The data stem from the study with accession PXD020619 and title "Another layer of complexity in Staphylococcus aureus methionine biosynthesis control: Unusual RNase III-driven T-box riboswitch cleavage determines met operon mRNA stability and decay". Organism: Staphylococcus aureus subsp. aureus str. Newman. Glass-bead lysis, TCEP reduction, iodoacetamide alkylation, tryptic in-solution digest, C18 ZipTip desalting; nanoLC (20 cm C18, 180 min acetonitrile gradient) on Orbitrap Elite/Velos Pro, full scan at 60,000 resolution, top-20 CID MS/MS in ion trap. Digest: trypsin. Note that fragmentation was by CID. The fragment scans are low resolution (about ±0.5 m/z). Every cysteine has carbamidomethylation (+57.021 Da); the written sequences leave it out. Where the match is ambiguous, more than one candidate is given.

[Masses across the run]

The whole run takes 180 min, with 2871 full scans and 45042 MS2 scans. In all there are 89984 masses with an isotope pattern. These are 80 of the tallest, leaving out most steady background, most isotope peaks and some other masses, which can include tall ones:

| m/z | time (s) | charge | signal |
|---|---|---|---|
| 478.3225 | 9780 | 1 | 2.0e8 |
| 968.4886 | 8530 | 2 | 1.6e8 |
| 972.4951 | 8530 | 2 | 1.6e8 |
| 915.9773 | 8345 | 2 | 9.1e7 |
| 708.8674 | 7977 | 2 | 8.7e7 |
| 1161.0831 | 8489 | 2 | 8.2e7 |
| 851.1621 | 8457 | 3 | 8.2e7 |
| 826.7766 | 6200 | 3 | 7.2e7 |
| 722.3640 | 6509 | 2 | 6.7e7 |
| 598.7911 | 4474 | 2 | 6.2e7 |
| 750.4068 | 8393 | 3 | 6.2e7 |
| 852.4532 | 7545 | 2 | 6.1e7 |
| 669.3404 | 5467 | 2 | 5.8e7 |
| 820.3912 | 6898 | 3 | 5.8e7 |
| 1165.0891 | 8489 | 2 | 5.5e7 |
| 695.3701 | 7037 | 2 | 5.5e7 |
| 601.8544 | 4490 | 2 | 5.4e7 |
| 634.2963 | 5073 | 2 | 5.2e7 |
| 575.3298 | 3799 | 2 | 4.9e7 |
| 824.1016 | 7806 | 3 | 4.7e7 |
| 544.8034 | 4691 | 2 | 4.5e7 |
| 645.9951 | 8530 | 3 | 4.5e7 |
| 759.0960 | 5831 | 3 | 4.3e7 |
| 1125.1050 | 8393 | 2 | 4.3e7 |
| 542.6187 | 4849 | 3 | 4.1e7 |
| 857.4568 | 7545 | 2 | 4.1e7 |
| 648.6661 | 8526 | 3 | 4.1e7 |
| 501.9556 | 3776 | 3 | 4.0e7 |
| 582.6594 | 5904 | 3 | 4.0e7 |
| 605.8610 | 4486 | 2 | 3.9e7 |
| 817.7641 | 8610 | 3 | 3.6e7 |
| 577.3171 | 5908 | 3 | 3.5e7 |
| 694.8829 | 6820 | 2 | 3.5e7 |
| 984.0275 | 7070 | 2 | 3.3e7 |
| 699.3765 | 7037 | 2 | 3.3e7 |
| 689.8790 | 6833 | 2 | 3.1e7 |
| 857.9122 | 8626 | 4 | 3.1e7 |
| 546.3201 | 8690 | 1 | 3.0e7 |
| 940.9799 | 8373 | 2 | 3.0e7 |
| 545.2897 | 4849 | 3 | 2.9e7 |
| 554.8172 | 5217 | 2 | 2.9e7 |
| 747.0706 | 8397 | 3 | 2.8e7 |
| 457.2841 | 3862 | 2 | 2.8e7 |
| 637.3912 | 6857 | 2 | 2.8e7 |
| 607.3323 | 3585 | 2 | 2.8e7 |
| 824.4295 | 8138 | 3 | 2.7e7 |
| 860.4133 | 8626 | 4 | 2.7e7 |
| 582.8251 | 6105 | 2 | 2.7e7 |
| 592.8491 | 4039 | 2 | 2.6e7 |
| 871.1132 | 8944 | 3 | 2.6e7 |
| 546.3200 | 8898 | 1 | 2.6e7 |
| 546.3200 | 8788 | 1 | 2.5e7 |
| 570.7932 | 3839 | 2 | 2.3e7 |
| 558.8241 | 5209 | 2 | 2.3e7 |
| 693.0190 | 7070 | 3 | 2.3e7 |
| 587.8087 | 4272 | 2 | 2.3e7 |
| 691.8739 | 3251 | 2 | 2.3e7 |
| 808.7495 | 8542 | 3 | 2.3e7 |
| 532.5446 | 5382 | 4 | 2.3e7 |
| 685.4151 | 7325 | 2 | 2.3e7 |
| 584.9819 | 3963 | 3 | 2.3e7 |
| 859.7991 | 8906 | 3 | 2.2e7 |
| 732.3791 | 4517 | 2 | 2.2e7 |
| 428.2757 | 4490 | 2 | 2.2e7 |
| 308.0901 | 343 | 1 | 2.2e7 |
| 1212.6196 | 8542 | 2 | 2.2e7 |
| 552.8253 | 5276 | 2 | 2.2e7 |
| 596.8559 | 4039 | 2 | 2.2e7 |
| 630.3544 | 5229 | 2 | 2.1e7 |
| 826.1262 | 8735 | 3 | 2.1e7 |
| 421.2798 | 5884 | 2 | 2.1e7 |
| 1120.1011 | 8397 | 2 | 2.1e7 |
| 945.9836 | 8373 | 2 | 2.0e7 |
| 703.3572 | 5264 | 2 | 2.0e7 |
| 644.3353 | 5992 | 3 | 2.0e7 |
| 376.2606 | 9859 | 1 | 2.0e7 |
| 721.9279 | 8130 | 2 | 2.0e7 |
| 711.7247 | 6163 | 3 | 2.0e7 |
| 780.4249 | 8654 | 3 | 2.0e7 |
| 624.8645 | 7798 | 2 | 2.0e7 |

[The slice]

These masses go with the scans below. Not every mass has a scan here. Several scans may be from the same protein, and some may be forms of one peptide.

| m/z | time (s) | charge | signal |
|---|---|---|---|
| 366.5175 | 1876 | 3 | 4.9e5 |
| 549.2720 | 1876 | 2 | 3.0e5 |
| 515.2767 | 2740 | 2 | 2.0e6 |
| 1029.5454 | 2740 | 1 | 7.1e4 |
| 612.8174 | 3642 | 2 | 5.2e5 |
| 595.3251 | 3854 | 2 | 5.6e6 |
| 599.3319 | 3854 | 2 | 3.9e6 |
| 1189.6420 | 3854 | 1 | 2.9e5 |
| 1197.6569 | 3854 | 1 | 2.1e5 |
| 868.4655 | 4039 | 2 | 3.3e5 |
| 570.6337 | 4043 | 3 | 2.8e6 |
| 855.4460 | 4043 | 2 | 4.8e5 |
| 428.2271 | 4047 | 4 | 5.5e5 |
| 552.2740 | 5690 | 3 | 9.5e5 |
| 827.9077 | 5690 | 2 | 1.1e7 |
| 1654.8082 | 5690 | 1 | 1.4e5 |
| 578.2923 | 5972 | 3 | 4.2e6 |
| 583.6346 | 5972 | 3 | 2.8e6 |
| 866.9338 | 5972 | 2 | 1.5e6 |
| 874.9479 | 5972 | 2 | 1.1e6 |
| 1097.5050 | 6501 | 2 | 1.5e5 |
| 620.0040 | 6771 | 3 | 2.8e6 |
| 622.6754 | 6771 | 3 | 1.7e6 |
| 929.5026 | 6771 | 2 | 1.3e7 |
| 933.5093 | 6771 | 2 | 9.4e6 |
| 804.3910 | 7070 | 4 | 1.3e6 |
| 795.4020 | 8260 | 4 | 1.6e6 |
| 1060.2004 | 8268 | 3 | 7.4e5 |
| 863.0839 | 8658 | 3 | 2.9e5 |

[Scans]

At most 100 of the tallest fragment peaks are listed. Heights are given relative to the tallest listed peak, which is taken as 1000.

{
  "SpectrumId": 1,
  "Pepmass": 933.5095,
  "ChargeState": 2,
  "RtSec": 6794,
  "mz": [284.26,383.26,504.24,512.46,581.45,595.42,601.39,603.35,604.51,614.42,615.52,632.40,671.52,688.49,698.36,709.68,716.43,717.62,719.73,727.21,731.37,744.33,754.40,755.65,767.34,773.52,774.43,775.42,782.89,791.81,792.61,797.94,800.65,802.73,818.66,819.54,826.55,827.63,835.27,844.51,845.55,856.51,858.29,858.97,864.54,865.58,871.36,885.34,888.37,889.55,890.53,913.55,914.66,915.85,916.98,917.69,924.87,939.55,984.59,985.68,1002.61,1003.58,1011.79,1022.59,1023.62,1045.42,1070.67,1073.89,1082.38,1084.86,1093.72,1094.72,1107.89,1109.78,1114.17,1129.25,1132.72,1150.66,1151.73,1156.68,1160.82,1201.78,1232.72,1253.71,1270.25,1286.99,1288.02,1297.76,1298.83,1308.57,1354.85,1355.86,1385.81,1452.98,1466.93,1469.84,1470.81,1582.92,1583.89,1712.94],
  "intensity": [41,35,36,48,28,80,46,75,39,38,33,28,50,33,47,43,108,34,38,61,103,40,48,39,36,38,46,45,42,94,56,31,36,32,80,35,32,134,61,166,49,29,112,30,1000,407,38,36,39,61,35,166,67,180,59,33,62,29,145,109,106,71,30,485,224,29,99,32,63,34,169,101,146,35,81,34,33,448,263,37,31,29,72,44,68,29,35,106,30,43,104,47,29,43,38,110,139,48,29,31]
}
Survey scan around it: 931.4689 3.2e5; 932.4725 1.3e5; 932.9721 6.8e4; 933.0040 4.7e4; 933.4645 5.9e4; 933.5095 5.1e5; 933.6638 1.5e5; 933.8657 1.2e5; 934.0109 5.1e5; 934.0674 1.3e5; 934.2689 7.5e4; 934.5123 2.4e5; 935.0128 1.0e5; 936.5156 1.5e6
Likeliest peptide: VIAIDGFGASAPGDLVVEK[+8.0142] (prob. 99%)
From: Transketolase (tkt, P66962)
Labelled peaks: {"y3+": 383.26, "y5+": 595.42, "y8+": 864.54, "y10+": 1022.59, "y11+": 1093.72, "y12+": 1150.66, "y13+": 1297.76, "y14+": 1354.85, "y15+": 1469.84, "y17++": 827.63, "b5+": 512.46, "b7+": 716.43, "b8+": 773.52, "b9+": 844.51, "b11+": 1002.61, "b13+": 1156.68, "y12-H2O+": 1132.72, "b7-H2O+": 698.36, "b9-H2O+": 826.55, "b10-H2O+": 913.55, "b11-H2O+": 984.59, "b14-H2O+": 1253.71, "a7+": 688.49, "b7+ isotope": 717.62, "b9+ isotope": 845.55, "y8+ isotope": 865.58, "b10-H2O+ isotope": 914.66, "b11-H2O+ isotope": 985.68, "b11+ isotope": 1003.58, "y10+ isotope": 1023.62, "y11+ isotope": 1094.72, "y12+ isotope": 1151.73, "y13+ isotope": 1298.83, "y14+ isotope": 1355.86}

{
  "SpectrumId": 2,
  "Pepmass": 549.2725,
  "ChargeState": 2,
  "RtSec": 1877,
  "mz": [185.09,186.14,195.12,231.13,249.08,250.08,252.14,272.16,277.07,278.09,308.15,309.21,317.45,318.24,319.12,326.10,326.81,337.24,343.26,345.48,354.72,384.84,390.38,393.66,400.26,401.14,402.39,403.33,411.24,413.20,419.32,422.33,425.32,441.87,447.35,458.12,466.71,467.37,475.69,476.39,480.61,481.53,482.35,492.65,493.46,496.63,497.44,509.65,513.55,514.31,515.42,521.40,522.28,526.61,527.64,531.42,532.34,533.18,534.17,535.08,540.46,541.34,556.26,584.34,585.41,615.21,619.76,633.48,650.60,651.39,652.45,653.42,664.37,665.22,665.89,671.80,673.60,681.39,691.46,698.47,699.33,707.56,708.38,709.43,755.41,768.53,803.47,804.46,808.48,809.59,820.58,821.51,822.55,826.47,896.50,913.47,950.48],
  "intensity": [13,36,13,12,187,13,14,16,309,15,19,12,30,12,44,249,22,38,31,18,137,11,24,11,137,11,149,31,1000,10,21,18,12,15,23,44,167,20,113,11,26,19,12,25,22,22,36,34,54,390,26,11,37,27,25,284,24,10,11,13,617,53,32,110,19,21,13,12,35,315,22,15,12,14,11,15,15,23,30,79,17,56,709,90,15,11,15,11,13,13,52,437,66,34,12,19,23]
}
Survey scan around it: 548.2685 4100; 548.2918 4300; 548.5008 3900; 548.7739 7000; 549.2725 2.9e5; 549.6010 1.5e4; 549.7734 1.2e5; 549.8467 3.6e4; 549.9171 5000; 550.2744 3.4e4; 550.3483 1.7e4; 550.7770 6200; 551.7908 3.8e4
Likeliest peptide: FELGHNGASR[+10.0083] (prob. 99%)
From: Transketolase (tkt, P66962)
Labelled peaks: {"y3+": 343.26, "y4+": 400.26, "y5+": 514.31, "y6+": 651.39, "y7+": 708.38, "y7++": 354.72, "y8+": 821.51, "y8++": 411.24, "y9+": 950.48, "y9++": 475.69, "b2+": 277.07, "b3+": 390.38, "b4+": 447.35, "b5+": 584.34, "b6+": 698.47, "b8+": 826.47, "y7-NH3+": 691.46, "y8-H2O++": 402.39, "y9-H2O++": 466.71, "b6-NH3+": 681.39, "a2+": 249.08, "a4+": 419.32, "y6++ or y3-NH3+": 326.10, "precursor-H2O++": 540.46, "y4+ isotope": 401.14, "y5+ isotope": 515.42, "b5+ isotope": 585.41, "y6+ isotope": 652.45, "b6+ isotope": 699.33, "y7+ isotope": 709.43, "y8+ isotope": 822.55}

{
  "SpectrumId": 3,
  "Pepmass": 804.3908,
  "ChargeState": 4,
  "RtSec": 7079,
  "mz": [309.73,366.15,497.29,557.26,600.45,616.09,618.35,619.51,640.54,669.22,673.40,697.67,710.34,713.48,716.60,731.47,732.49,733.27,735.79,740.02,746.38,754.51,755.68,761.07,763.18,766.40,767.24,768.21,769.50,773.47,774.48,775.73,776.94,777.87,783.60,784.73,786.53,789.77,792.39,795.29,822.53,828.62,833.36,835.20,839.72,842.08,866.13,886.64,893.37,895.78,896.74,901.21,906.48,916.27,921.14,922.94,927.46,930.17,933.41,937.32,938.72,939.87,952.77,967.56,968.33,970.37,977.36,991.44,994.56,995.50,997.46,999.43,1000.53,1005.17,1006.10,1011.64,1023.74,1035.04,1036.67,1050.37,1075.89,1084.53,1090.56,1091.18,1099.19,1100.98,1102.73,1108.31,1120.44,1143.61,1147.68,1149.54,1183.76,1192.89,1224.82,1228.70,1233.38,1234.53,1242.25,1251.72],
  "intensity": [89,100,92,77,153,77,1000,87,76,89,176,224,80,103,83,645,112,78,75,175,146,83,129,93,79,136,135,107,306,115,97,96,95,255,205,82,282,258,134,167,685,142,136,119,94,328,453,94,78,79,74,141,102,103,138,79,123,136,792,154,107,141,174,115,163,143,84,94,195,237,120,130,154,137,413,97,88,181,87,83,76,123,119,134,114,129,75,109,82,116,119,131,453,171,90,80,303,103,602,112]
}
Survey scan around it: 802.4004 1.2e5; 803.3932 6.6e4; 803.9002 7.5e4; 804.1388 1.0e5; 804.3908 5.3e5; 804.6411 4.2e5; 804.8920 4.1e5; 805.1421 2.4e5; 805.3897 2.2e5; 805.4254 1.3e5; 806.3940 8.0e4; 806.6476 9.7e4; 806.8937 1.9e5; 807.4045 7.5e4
Likeliest peptide: VVSMPNWNAFEQQSEEYKESVIPSSVTK picked at isotope +1 (prob. 85%)
From: Transketolase (tkt, P66962)
Labelled peaks: {"y6+": 618.35, "y7+": 731.47, "y15++": 842.08, "y19++": 1108.31, "y20++": 1143.61, "y24+++": 933.41, "y26+++": 1006.10, "b9+": 999.43, "b18++": 1084.53, "b21++": 1242.25, "b20-H2O++": 1183.76, "y6+ isotope": 619.51, "y7+ isotope": 732.49}

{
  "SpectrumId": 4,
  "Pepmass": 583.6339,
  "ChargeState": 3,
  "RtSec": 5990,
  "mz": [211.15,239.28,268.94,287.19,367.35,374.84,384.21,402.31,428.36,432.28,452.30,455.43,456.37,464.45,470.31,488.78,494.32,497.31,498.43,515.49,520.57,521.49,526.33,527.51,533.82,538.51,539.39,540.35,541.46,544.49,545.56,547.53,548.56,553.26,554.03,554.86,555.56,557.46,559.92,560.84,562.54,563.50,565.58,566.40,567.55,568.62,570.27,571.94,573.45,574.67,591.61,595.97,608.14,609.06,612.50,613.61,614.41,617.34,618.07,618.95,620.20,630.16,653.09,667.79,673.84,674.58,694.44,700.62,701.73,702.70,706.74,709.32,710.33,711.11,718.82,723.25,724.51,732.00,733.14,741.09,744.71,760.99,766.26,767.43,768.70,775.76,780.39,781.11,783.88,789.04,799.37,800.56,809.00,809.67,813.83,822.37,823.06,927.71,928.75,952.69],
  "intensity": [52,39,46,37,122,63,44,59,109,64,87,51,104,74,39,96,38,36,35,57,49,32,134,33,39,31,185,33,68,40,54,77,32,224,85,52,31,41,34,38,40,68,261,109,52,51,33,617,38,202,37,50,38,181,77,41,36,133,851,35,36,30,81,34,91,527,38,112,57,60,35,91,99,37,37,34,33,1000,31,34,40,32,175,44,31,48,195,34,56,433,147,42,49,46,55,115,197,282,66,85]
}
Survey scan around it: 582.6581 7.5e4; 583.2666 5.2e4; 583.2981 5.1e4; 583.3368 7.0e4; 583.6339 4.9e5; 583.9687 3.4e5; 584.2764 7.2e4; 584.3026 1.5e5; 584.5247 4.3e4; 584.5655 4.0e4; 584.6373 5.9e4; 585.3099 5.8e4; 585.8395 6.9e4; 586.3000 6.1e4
Likeliest peptide: DGNDLEEIDK[+8.0142]AITTAK[+8.0142] (prob. 99%)
From: Transketolase (tkt, P66962)
Labelled peaks: {"y4+": 428.36, "y5+": 541.46, "y6+": 612.50, "y9++": 488.78, "y10++": 553.26, "y11++": 618.07, "y12++": 674.58, "y13++": 732.00, "y14++": 789.04, "b3+": 287.19, "y11-H2O++": 609.06, "y6+ isotope": 613.61}

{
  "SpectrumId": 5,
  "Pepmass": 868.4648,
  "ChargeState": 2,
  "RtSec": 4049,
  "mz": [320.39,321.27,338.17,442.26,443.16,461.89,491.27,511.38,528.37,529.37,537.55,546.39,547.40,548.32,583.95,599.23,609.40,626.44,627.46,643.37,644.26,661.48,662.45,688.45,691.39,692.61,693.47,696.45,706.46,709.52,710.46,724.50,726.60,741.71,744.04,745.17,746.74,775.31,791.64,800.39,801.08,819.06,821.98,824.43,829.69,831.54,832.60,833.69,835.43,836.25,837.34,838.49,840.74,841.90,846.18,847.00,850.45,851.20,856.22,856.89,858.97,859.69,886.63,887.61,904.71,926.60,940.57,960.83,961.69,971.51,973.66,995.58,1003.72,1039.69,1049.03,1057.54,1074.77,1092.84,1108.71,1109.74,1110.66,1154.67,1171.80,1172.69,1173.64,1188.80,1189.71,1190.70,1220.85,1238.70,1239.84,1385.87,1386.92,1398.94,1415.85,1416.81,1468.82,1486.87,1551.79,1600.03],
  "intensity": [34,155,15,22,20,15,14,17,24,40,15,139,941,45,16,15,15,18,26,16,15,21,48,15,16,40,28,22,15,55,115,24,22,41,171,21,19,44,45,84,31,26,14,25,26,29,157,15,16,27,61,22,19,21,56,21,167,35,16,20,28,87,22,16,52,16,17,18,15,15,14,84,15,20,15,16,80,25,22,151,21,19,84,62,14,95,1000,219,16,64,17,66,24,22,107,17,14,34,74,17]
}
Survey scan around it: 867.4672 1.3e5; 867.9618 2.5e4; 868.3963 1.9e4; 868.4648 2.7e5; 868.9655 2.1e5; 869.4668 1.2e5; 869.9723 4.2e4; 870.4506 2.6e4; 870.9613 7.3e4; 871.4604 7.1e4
Likeliest peptide: K[+8.0142]LTFENYGLDPEK[+8.0142]R[+10.0083] (prob. 99%)
From: Transketolase (tkt, P66962)
Labelled peaks: {"y2+": 321.27, "y4+": 547.40, "y5+": 662.45, "y7+": 832.60, "y8+": 995.58, "y9+": 1109.74, "y10+": 1238.70, "y11+": 1385.87, "y12+": 1486.87, "y12++": 744.04, "y13++": 800.39, "b5+": 627.46, "b6+": 741.71, "b7+": 904.71, "b9+": 1074.77, "b10+": 1189.71, "b12+": 1415.85, "b13+": 1551.79, "y9-H2O++": 546.39, "b6-NH3+": 724.50, "b7-H2O+": 886.63, "b10-H2O+": 1171.80, "precursor-H2O++": 859.69, "y4+ isotope": 548.32, "y7+ isotope": 833.69, "y9+ isotope": 1110.66, "b10+ isotope": 1190.70, "y10+ isotope": 1239.84, "y11+ isotope": 1386.92, "b12+ isotope": 1416.81}

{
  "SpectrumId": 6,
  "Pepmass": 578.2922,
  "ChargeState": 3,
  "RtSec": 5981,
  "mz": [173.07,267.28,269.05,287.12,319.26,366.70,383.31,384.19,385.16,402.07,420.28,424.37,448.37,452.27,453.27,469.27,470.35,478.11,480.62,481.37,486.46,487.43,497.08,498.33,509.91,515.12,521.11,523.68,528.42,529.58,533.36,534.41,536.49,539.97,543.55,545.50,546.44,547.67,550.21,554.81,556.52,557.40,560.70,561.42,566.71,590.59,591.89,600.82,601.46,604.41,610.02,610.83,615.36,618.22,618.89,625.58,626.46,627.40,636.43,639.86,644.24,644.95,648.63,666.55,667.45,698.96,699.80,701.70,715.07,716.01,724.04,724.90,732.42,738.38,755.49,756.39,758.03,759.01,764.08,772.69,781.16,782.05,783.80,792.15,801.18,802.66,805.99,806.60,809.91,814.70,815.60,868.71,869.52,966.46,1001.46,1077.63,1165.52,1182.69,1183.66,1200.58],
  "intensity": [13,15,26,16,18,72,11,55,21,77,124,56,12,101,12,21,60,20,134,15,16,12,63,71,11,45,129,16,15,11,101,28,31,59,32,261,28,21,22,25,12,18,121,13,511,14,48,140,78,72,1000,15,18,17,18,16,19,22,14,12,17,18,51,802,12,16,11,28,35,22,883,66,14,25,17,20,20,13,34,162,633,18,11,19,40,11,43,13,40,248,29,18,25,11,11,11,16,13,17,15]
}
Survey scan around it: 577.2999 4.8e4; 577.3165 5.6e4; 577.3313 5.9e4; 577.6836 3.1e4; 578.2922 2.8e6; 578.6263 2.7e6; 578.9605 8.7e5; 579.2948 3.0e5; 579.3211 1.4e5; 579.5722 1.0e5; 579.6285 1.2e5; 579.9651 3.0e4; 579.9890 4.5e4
Relative to scan 4, the neutral mass is about 16.03 Da lighter. Moved by the same mass, divided by the ion's charge: that scan's y9++ to 480.62, y10++ to 545.50, y11++ to 610.02, y12++ to 666.55, y13++ to 724.04.
Likeliest peptide: DGNDLEEIDKAITTAK (prob. 99%)
From: Transketolase (tkt, P66962)
Labelled peaks: {"y4+": 420.28, "y5+": 533.36, "y6+": 604.41, "y8++": 424.37, "y9++": 480.62, "y10++": 545.50, "y11++": 610.02, "y12++": 666.55, "y13++": 724.04, "y14++": 781.16, "y14+++": 521.11, "b4+": 402.07, "b3-H2O+": 269.05, "b4-H2O+": 384.19, "b11++ or y11-H2O++": 600.82, "y5+ isotope": 534.41}

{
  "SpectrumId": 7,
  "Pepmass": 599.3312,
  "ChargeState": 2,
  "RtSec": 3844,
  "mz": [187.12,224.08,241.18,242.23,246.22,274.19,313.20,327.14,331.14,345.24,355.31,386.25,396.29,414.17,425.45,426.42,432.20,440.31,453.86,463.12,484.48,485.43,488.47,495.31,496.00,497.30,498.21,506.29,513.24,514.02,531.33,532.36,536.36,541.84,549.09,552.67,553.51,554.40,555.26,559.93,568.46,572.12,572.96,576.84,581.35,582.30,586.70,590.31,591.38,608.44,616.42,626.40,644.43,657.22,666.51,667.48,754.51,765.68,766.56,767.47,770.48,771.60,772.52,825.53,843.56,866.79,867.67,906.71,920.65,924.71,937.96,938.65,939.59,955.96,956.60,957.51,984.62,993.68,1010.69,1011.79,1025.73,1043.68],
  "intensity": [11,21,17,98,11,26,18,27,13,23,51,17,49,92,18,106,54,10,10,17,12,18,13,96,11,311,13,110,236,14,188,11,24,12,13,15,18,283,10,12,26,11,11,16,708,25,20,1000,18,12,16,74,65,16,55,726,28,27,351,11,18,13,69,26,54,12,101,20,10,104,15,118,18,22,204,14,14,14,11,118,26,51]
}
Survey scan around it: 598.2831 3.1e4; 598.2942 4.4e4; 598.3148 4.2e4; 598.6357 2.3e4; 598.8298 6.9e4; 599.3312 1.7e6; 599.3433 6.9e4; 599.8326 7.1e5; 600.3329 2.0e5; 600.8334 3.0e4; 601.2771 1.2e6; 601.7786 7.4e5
Likeliest peptide: ADSGTVIQAISK[+8.0142] (prob. 99%)
From: Transketolase (tkt, P66962)
Labelled peaks: {"y2+": 242.23, "y3+": 355.31, "y4+": 426.42, "y5+": 554.40, "y6+": 667.48, "y7+": 766.56, "y8+": 867.67, "y9+": 924.71, "y10+": 1011.79, "y10++": 506.29, "b3+": 274.19, "b5+": 432.20, "b6+": 531.33, "b7+": 644.43, "b8+": 772.52, "b9+": 843.56, "b10+": 956.60, "b11+": 1043.68, "y5-H2O+": 536.36, "y9-H2O+": 906.71, "b5-H2O+": 414.17, "b6-H2O+": 513.24, "b7-H2O+": 626.40, "b8-H2O+": 754.51, "b9-H2O+": 825.53, "b10-H2O+": 938.65, "b11-H2O+": 1025.73, "precursor-H2O++": 590.31, "b6+ isotope": 532.36, "y5+ isotope": 555.26, "y7+ isotope": 767.47, "b10+ isotope": 957.51}

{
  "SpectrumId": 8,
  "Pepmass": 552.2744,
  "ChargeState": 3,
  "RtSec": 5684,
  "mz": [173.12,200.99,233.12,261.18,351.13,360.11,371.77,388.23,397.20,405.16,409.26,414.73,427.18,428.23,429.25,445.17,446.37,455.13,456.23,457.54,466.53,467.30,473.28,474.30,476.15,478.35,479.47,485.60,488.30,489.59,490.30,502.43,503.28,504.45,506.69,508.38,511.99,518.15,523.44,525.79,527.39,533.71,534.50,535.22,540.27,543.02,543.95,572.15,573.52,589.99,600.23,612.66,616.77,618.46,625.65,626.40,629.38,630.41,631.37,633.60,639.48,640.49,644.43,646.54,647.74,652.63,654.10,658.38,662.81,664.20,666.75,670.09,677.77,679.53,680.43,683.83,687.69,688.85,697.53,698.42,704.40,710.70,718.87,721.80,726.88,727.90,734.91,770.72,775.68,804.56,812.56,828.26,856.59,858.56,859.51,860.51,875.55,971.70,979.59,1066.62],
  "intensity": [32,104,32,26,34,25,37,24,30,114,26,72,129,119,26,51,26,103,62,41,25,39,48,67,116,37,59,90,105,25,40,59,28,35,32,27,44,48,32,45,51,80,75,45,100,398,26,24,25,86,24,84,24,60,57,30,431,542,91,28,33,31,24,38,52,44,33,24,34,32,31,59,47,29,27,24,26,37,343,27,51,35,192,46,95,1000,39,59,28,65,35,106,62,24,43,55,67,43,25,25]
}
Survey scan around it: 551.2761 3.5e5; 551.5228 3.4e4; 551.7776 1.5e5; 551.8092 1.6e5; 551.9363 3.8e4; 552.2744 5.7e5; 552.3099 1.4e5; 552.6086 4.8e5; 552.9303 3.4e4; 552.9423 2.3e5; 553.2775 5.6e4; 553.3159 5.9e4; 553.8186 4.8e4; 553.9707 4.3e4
Likeliest peptide: TVPSFFGGSADLAGSNK (prob. 98%)
From: Transketolase (tkt, P66962)
Labelled peaks: {"y2+": 261.18, "y4+": 405.16, "y5+": 476.15, "y7+": 704.40, "y15++": 727.90, "b2+": 200.99, "b11++": 533.71, "b12++": 589.99, "b15++": 697.53, "y15-H2O++": 718.87}

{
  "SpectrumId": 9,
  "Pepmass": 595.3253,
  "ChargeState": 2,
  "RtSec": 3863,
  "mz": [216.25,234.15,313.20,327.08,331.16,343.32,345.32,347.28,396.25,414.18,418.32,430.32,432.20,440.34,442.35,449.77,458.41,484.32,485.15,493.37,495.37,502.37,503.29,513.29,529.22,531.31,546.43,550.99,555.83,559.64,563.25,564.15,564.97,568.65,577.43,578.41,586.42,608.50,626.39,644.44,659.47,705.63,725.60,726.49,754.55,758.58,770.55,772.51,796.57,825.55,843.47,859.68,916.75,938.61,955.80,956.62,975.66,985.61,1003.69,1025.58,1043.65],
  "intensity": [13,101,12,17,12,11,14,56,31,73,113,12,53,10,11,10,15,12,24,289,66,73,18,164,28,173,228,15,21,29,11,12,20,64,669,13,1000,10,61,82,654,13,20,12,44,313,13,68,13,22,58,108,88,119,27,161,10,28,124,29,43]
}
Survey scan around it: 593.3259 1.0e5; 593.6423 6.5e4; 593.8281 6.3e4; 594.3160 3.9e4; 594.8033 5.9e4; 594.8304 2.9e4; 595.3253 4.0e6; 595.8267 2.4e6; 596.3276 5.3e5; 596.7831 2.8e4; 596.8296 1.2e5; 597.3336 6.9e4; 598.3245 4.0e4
Compared with scan 7, this peptide measures about 8.01 Da lighter. Recurring here: scan 7's b5+, b6+, b7+, b8+, b9+, b10+ and b11+. Moved by the same mass: that scan's y2+ to 234.15, y3+ to 347.28, y4+ to 418.32, y5+ to 546.43, y6+ to 659.47.
Likeliest peptide: ADSGTVIQAISK (prob. 99%)
From: Transketolase (tkt, P66962)
Labelled peaks: {"y2+": 234.15, "y3+": 347.28, "y4+": 418.32, "y5+": 546.43, "y6+": 659.47, "y7+": 758.58, "y8+": 859.68, "y9+": 916.75, "y10+": 1003.69, "y10++": 502.37, "b5+": 432.20, "b6+": 531.31, "b7+": 644.44, "b8+": 772.51, "b9+": 843.47, "b10+": 956.62, "b11+": 1043.65, "y10-H2O+": 985.61, "y10-H2O++": 493.37, "b5-H2O+": 414.18, "b6-H2O+": 513.29, "b7-H2O+": 626.39, "b8-H2O+": 754.55, "b9-H2O+": 825.55, "b10-H2O+": 938.61, "b11-H2O+": 1025.58, "precursor-H2O++": 586.42}

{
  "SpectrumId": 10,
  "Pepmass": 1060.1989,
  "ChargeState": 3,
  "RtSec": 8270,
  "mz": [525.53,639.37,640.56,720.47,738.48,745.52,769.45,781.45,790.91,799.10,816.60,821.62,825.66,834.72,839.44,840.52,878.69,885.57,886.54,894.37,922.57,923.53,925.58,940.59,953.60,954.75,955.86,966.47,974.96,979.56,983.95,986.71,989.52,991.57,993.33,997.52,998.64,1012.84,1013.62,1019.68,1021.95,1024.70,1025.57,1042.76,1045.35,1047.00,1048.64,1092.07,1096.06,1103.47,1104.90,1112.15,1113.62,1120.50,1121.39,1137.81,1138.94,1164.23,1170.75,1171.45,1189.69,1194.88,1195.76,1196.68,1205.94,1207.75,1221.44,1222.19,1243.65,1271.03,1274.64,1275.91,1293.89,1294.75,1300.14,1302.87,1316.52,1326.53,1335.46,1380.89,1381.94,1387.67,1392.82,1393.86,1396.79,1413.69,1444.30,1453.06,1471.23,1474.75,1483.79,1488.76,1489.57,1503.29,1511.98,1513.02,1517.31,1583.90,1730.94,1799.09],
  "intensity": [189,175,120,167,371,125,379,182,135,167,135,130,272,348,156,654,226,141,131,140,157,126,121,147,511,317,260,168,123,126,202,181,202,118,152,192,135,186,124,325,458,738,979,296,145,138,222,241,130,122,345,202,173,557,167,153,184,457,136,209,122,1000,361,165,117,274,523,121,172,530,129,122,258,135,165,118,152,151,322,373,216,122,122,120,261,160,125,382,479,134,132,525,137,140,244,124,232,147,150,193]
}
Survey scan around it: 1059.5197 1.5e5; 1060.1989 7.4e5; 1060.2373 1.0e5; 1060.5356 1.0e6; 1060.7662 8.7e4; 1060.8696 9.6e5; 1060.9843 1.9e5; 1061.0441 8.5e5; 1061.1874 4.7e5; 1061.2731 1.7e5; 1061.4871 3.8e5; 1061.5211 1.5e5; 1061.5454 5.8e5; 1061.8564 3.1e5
Likeliest peptide: HTDGVEVTTGPLGQGFAMSVGLALAEDHLAGK (prob. 99%)
From: Transketolase (tkt, P66962)
Labelled peaks: {"y5+": 525.53, "y7+": 769.45, "y8+": 840.52, "y9+": 953.60, "y10+": 1024.70, "y11+": 1137.81, "y12+": 1194.88, "y13+": 1293.89, "y14+": 1380.89, "y15+": 1511.98, "y18++": 894.37, "y20++": 986.71, "y23++": 1120.50, "y25++": 1221.44, "y26++": 1271.03, "y27++": 1335.46, "y29++": 1413.69, "y30++": 1471.23, "b6+": 639.37, "b7+": 738.48, "b8+": 839.44, "b9+": 940.59, "b10+": 997.52, "b12+": 1207.75, "b14+": 1392.82, "b16++": 799.10, "b17++": 834.72, "b20++": 993.33, "b21++": 1021.95, "b23++": 1113.62, "b25++": 1205.94, "b29++": 1453.06, "b7-H2O+": 720.47, "b9-H2O+": 922.57, "b10-H2O+": 979.56, "b12-H2O+": 1189.69, "b17-H2O++": 825.66, "b23-H2O++": 1104.90, "y9+ isotope": 954.75, "b10+ isotope": 998.64, "y12+ isotope": 1195.76, "y13+ isotope": 1294.75, "y14+ isotope": 1381.94, "b14+ isotope": 1393.86, "y15+ isotope": 1513.02}

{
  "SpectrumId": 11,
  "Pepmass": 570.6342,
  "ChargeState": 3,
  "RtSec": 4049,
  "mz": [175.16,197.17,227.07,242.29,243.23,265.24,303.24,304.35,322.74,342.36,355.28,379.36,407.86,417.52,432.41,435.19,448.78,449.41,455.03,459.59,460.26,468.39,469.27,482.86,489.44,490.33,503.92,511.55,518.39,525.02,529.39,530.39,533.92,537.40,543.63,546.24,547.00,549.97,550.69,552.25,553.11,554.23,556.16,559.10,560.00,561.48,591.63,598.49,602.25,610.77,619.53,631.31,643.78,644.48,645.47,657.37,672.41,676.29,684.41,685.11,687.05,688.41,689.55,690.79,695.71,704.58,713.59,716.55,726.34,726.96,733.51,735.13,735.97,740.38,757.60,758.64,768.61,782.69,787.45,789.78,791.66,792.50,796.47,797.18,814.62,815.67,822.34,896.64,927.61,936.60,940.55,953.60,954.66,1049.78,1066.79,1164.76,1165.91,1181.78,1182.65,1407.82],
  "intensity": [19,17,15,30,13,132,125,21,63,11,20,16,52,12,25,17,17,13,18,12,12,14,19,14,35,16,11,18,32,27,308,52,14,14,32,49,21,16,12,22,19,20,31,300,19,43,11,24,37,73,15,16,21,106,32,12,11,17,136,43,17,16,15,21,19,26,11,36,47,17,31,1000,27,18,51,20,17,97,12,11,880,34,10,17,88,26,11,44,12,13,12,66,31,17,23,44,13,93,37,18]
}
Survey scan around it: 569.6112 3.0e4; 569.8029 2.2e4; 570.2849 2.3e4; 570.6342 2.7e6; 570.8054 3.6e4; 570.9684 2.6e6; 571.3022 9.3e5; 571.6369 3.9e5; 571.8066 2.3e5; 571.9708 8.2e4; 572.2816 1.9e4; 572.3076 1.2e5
Likeliest peptide: KLTFENYGLDPEKR (prob. 99%)
From: Transketolase (tkt, P66962)
Labelled peaks: {"y2+": 303.24, "y3+": 432.41, "y4+": 529.39, "y4++": 265.24, "y5+": 644.48, "y5++": 322.74, "y6+": 757.60, "y7+": 814.62, "y8++": 489.44, "y11++": 684.41, "y12++": 735.13, "y13++": 791.66, "b2+": 242.29, "b6+": 733.51, "b7+": 896.64, "b8+": 953.60, "b9+": 1066.79, "b10+": 1181.78, "b12++": 704.58, "y13-H2O++": 782.69, "b6-NH3+": 716.55, "b9-H2O++": 525.02, "b10-NH3+": 1164.76, "y4+ isotope": 530.39, "y5+ isotope": 645.47, "y6+ isotope": 758.64, "y7+ isotope": 815.67, "b8+ isotope": 954.66, "b10-NH3+ isotope": 1165.91, "b10+ isotope": 1182.65}

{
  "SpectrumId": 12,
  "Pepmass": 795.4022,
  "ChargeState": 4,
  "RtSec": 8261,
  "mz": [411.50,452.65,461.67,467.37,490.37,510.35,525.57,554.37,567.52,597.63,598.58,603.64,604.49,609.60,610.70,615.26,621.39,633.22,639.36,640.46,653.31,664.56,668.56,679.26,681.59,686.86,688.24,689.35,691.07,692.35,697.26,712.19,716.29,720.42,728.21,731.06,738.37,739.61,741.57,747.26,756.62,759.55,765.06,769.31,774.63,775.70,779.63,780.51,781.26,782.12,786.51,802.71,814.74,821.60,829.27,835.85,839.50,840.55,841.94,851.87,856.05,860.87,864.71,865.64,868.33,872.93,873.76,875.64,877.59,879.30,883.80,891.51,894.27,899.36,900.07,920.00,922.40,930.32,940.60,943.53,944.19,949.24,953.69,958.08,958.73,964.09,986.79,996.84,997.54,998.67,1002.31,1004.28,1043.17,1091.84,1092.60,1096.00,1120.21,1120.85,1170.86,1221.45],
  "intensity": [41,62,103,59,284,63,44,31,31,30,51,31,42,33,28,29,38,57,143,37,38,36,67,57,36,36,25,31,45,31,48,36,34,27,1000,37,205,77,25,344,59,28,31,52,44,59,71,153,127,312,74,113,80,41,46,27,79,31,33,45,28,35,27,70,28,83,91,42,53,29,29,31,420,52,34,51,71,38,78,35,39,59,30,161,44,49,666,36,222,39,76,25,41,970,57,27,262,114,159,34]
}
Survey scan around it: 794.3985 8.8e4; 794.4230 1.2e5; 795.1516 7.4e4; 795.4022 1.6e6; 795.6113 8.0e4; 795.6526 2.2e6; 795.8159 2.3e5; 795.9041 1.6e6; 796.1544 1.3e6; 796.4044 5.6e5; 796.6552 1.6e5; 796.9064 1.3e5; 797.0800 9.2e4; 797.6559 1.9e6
Same neutral mass as scan 10, in a different charge state and at about the same time. Shared peaks include scan 10's b6+, b7+, b8+, b9+, b10+, y18++, y20++ and y23++.
Likeliest peptide: HTDGVEVTTGPLGQGFAMSVGLALAEDHLAGK (prob. 99%)
From: Transketolase (tkt, P66962)
Labelled peaks: {"y18++": 894.27, "y19++": 958.08, "y20++": 986.79, "y22++": 1091.84, "y22+++": 728.21, "y23++": 1120.21, "y23+++": 747.26, "y24++": 1170.86, "b5+": 510.35, "b6+": 639.36, "b7+": 738.37, "b8+": 839.50, "b9+": 940.60, "b10+": 997.54, "b7-H2O+": 720.42, "b10-H2O++": 490.37, "b10+ isotope": 998.67}

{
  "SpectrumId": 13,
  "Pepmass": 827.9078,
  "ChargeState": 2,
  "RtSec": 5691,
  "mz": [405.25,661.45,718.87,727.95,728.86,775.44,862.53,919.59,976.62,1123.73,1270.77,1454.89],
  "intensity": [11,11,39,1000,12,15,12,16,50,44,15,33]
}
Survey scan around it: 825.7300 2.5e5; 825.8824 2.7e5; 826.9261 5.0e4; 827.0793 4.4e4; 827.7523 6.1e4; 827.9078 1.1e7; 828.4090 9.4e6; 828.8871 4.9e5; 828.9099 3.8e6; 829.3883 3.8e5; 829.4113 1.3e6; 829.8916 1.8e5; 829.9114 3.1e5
Likeliest peptide: TVPSFFGGSADLAGSNK (prob. 99%)
From: Transketolase (tkt, P66962)
Labelled peaks: {"y4+": 405.25, "y10+": 919.59, "y11+": 976.62, "y12+": 1123.73, "y13+": 1270.77, "y15+": 1454.89, "y15++": 727.95, "y15-H2O++": 718.87, "b6-H2O+": 661.45}

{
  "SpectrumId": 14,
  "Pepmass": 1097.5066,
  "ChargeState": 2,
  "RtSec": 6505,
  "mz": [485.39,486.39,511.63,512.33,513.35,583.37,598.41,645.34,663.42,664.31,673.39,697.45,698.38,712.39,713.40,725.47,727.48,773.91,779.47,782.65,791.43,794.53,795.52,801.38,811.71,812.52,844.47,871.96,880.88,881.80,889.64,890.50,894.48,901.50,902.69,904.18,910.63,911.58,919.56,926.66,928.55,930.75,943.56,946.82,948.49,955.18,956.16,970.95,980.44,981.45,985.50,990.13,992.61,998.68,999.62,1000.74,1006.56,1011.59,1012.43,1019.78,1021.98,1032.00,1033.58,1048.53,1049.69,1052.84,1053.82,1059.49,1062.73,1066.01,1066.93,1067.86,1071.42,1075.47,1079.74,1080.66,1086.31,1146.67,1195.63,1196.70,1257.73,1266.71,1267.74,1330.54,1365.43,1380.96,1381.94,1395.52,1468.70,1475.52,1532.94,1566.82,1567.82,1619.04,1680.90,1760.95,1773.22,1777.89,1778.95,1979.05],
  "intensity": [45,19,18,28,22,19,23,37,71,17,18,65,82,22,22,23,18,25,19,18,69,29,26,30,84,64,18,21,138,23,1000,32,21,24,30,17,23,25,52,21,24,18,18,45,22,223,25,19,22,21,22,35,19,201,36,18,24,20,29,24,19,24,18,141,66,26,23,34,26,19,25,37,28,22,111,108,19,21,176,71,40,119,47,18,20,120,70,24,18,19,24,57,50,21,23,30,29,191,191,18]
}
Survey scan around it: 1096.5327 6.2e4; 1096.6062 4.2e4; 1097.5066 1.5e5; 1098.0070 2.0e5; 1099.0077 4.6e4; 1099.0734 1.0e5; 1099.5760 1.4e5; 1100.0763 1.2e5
Likeliest peptide: VVSMPNWNAFEQQSEEYK[+8.0142] (prob. 99%)
From: Transketolase (tkt, P66962)
Labelled peaks: {"y5+": 663.42, "y6+": 791.43, "y7+": 919.56, "y8+": 1048.53, "y9+": 1195.63, "y9++": 598.41, "y10+": 1266.71, "y12+": 1566.82, "y13+": 1680.90, "y14+": 1777.89, "y14++": 889.64, "y15++": 955.18, "y16++": 998.68, "b8+": 928.55, "b9+": 999.62, "b10+": 1146.67, "y5-H2O+": 645.34, "y7-H2O+": 901.50, "y14-NH3+": 1760.95, "b8-H2O+": 910.63, "b8-NH3+": 911.58, "b11-H2O+": 1257.73, "y5+ isotope": 664.31, "b9+ isotope": 1000.74, "y8+ isotope": 1049.69, "y9+ isotope": 1196.70, "y10+ isotope": 1267.74, "y12+ isotope": 1567.82, "y14+ isotope": 1778.95}

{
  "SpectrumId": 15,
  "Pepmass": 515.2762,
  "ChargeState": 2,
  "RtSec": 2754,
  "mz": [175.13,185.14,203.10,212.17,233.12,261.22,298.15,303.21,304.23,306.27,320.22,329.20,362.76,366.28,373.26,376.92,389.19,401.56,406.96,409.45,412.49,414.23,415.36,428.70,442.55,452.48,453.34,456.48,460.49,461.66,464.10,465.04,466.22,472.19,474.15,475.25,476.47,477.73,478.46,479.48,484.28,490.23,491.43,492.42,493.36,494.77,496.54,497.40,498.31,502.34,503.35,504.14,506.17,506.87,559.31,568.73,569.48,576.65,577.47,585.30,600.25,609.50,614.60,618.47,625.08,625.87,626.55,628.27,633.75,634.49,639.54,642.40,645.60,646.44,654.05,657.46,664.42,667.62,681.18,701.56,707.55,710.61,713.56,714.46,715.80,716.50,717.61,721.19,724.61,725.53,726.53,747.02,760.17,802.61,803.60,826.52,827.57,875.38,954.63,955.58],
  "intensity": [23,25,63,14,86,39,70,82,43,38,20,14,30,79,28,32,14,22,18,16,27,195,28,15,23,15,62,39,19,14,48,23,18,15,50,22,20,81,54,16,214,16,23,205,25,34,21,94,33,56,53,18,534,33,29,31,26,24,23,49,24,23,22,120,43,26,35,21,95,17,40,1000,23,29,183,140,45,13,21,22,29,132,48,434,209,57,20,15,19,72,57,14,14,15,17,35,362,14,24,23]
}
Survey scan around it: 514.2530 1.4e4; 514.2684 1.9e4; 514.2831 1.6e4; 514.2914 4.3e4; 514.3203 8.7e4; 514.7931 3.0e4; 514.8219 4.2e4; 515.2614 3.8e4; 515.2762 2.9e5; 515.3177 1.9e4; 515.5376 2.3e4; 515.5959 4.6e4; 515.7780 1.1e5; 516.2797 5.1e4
Likeliest peptide: TTIGFGSPNK[+8.0142] (prob. 99%)
From: Transketolase (tkt, P66962)
Labelled peaks: {"y3+": 366.28, "y4+": 453.34, "y6+": 657.46, "y7+": 714.46, "y8+": 827.57, "y8++": 414.23, "b2+": 203.10, "b4+": 373.26, "b7+": 664.42, "b2-H2O+": 185.14, "b5-H2O+": 502.34, "b6-H2O+": 559.31, "b7-H2O+": 646.44, "a2+": 175.13, "y5-H2O+ or a5+": 492.42, "precursor-H2O++": 506.17}

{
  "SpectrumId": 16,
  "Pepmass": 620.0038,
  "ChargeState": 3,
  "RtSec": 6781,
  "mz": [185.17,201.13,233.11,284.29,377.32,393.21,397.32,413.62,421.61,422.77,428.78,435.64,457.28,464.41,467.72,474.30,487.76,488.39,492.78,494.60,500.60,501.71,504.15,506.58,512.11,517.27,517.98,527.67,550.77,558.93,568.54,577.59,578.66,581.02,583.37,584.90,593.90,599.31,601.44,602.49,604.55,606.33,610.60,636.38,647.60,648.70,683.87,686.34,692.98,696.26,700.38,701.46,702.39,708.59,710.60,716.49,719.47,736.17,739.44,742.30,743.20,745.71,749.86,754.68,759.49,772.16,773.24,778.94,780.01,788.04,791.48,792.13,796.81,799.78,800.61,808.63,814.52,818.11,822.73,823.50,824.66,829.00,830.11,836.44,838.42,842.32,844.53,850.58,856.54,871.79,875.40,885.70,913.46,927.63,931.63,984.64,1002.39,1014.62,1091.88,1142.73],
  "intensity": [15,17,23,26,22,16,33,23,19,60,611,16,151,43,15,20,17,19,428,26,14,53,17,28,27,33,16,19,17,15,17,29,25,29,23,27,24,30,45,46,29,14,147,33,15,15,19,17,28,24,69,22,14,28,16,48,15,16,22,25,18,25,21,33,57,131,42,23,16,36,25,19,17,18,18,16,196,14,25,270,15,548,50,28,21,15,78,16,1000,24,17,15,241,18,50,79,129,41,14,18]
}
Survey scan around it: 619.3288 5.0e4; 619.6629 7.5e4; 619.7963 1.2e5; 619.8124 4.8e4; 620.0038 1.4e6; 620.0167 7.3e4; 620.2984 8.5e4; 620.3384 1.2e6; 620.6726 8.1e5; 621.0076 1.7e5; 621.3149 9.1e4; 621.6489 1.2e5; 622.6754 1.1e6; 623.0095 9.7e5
Relative to scan 1, the neutral mass is about 8.01 Da lighter. Recurring here: scan 1's b7+, b9+ and b11+. Moved by the same mass, divided by the ion's charge: scan 1's y8+ to 856.54, y10+ to 1014.62, y17++ to 823.50.
Likeliest peptide: VIAIDGFGASAPGDLVVEK (prob. 99%)
From: Transketolase (tkt, P66962)
Labelled peaks: {"y4+": 474.30, "y7+": 759.49, "y8+": 856.54, "y8++": 428.78, "y9++": 464.41, "y10+": 1014.62, "y16++": 788.04, "y17++": 823.50, "b3+": 284.29, "b4+": 397.32, "b7+": 716.49, "b9+": 844.53, "b9++": 422.77, "b10+": 931.63, "b11+": 1002.39, "b15++": 692.98, "y17-H2O++": 814.52, "b10-H2O+": 913.46, "b11-H2O++": 492.78, "y4-NH3+ or b10-H2O++": 457.28}

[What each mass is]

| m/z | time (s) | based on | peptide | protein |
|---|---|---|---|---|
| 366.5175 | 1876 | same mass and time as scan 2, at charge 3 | FELGHNGASR[+10.0083] | tkt |
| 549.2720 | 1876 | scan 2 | FELGHNGASR[+10.0083] | tkt |
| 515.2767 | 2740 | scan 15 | TTIGFGSPNK[+8.0142] | tkt |
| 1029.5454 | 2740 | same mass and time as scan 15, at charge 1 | TTIGFGSPNK[+8.0142] | tkt |
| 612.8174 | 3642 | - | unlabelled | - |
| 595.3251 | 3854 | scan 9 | ADSGTVIQAISK | tkt |
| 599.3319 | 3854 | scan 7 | ADSGTVIQAISK[+8.0142] | tkt |
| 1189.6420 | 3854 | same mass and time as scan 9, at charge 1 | ADSGTVIQAISK | tkt |
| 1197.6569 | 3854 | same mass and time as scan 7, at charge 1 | ADSGTVIQAISK[+8.0142] | tkt |
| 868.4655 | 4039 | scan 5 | K[+8.0142]LTFENYGLDPEK[+8.0142]R[+10.0083] | tkt |
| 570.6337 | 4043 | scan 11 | KLTFENYGLDPEKR | tkt |
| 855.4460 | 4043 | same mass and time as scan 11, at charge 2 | KLTFENYGLDPEKR | tkt |
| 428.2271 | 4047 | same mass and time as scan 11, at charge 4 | KLTFENYGLDPEKR | tkt |
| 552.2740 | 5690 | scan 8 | TVPSFFGGSADLAGSNK | tkt |
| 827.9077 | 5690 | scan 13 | TVPSFFGGSADLAGSNK | tkt |
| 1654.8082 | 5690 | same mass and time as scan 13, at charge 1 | TVPSFFGGSADLAGSNK | tkt |
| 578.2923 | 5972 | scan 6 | DGNDLEEIDKAITTAK | tkt |
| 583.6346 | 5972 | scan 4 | DGNDLEEIDK[+8.0142]AITTAK[+8.0142] | tkt |
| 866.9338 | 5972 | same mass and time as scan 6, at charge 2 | DGNDLEEIDKAITTAK | tkt |
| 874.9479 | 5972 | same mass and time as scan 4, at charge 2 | DGNDLEEIDK[+8.0142]AITTAK[+8.0142] | tkt |
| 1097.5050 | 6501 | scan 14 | VVSMPNWNAFEQQSEEYK[+8.0142] | tkt |
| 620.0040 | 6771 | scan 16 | VIAIDGFGASAPGDLVVEK | tkt |
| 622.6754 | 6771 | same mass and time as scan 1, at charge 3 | VIAIDGFGASAPGDLVVEK[+8.0142] | tkt |
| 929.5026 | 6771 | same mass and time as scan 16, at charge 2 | VIAIDGFGASAPGDLVVEK | tkt |
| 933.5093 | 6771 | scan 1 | VIAIDGFGASAPGDLVVEK[+8.0142] | tkt |
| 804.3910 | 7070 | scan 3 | VVSMPNWNAFEQQSEEYKESVIPSSVTK picked at isotope +1 | tkt |
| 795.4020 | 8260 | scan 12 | HTDGVEVTTGPLGQGFAMSVGLALAEDHLAGK | tkt |
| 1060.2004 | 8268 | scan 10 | HTDGVEVTTGPLGQGFAMSVGLALAEDHLAGK | tkt |
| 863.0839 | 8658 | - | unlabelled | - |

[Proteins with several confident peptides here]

- Scans 1, 2, 3, 4, 5, 6, 7, 8, 9, 10, 11, 12, 13, 14, 15 and 16: 10 peptides of Transketolase (tkt, P66962). These scans cover residues 106-137, 218-233, 245-254, 271-284, 347-385, 580-607 and 629-647 of its 662 residues.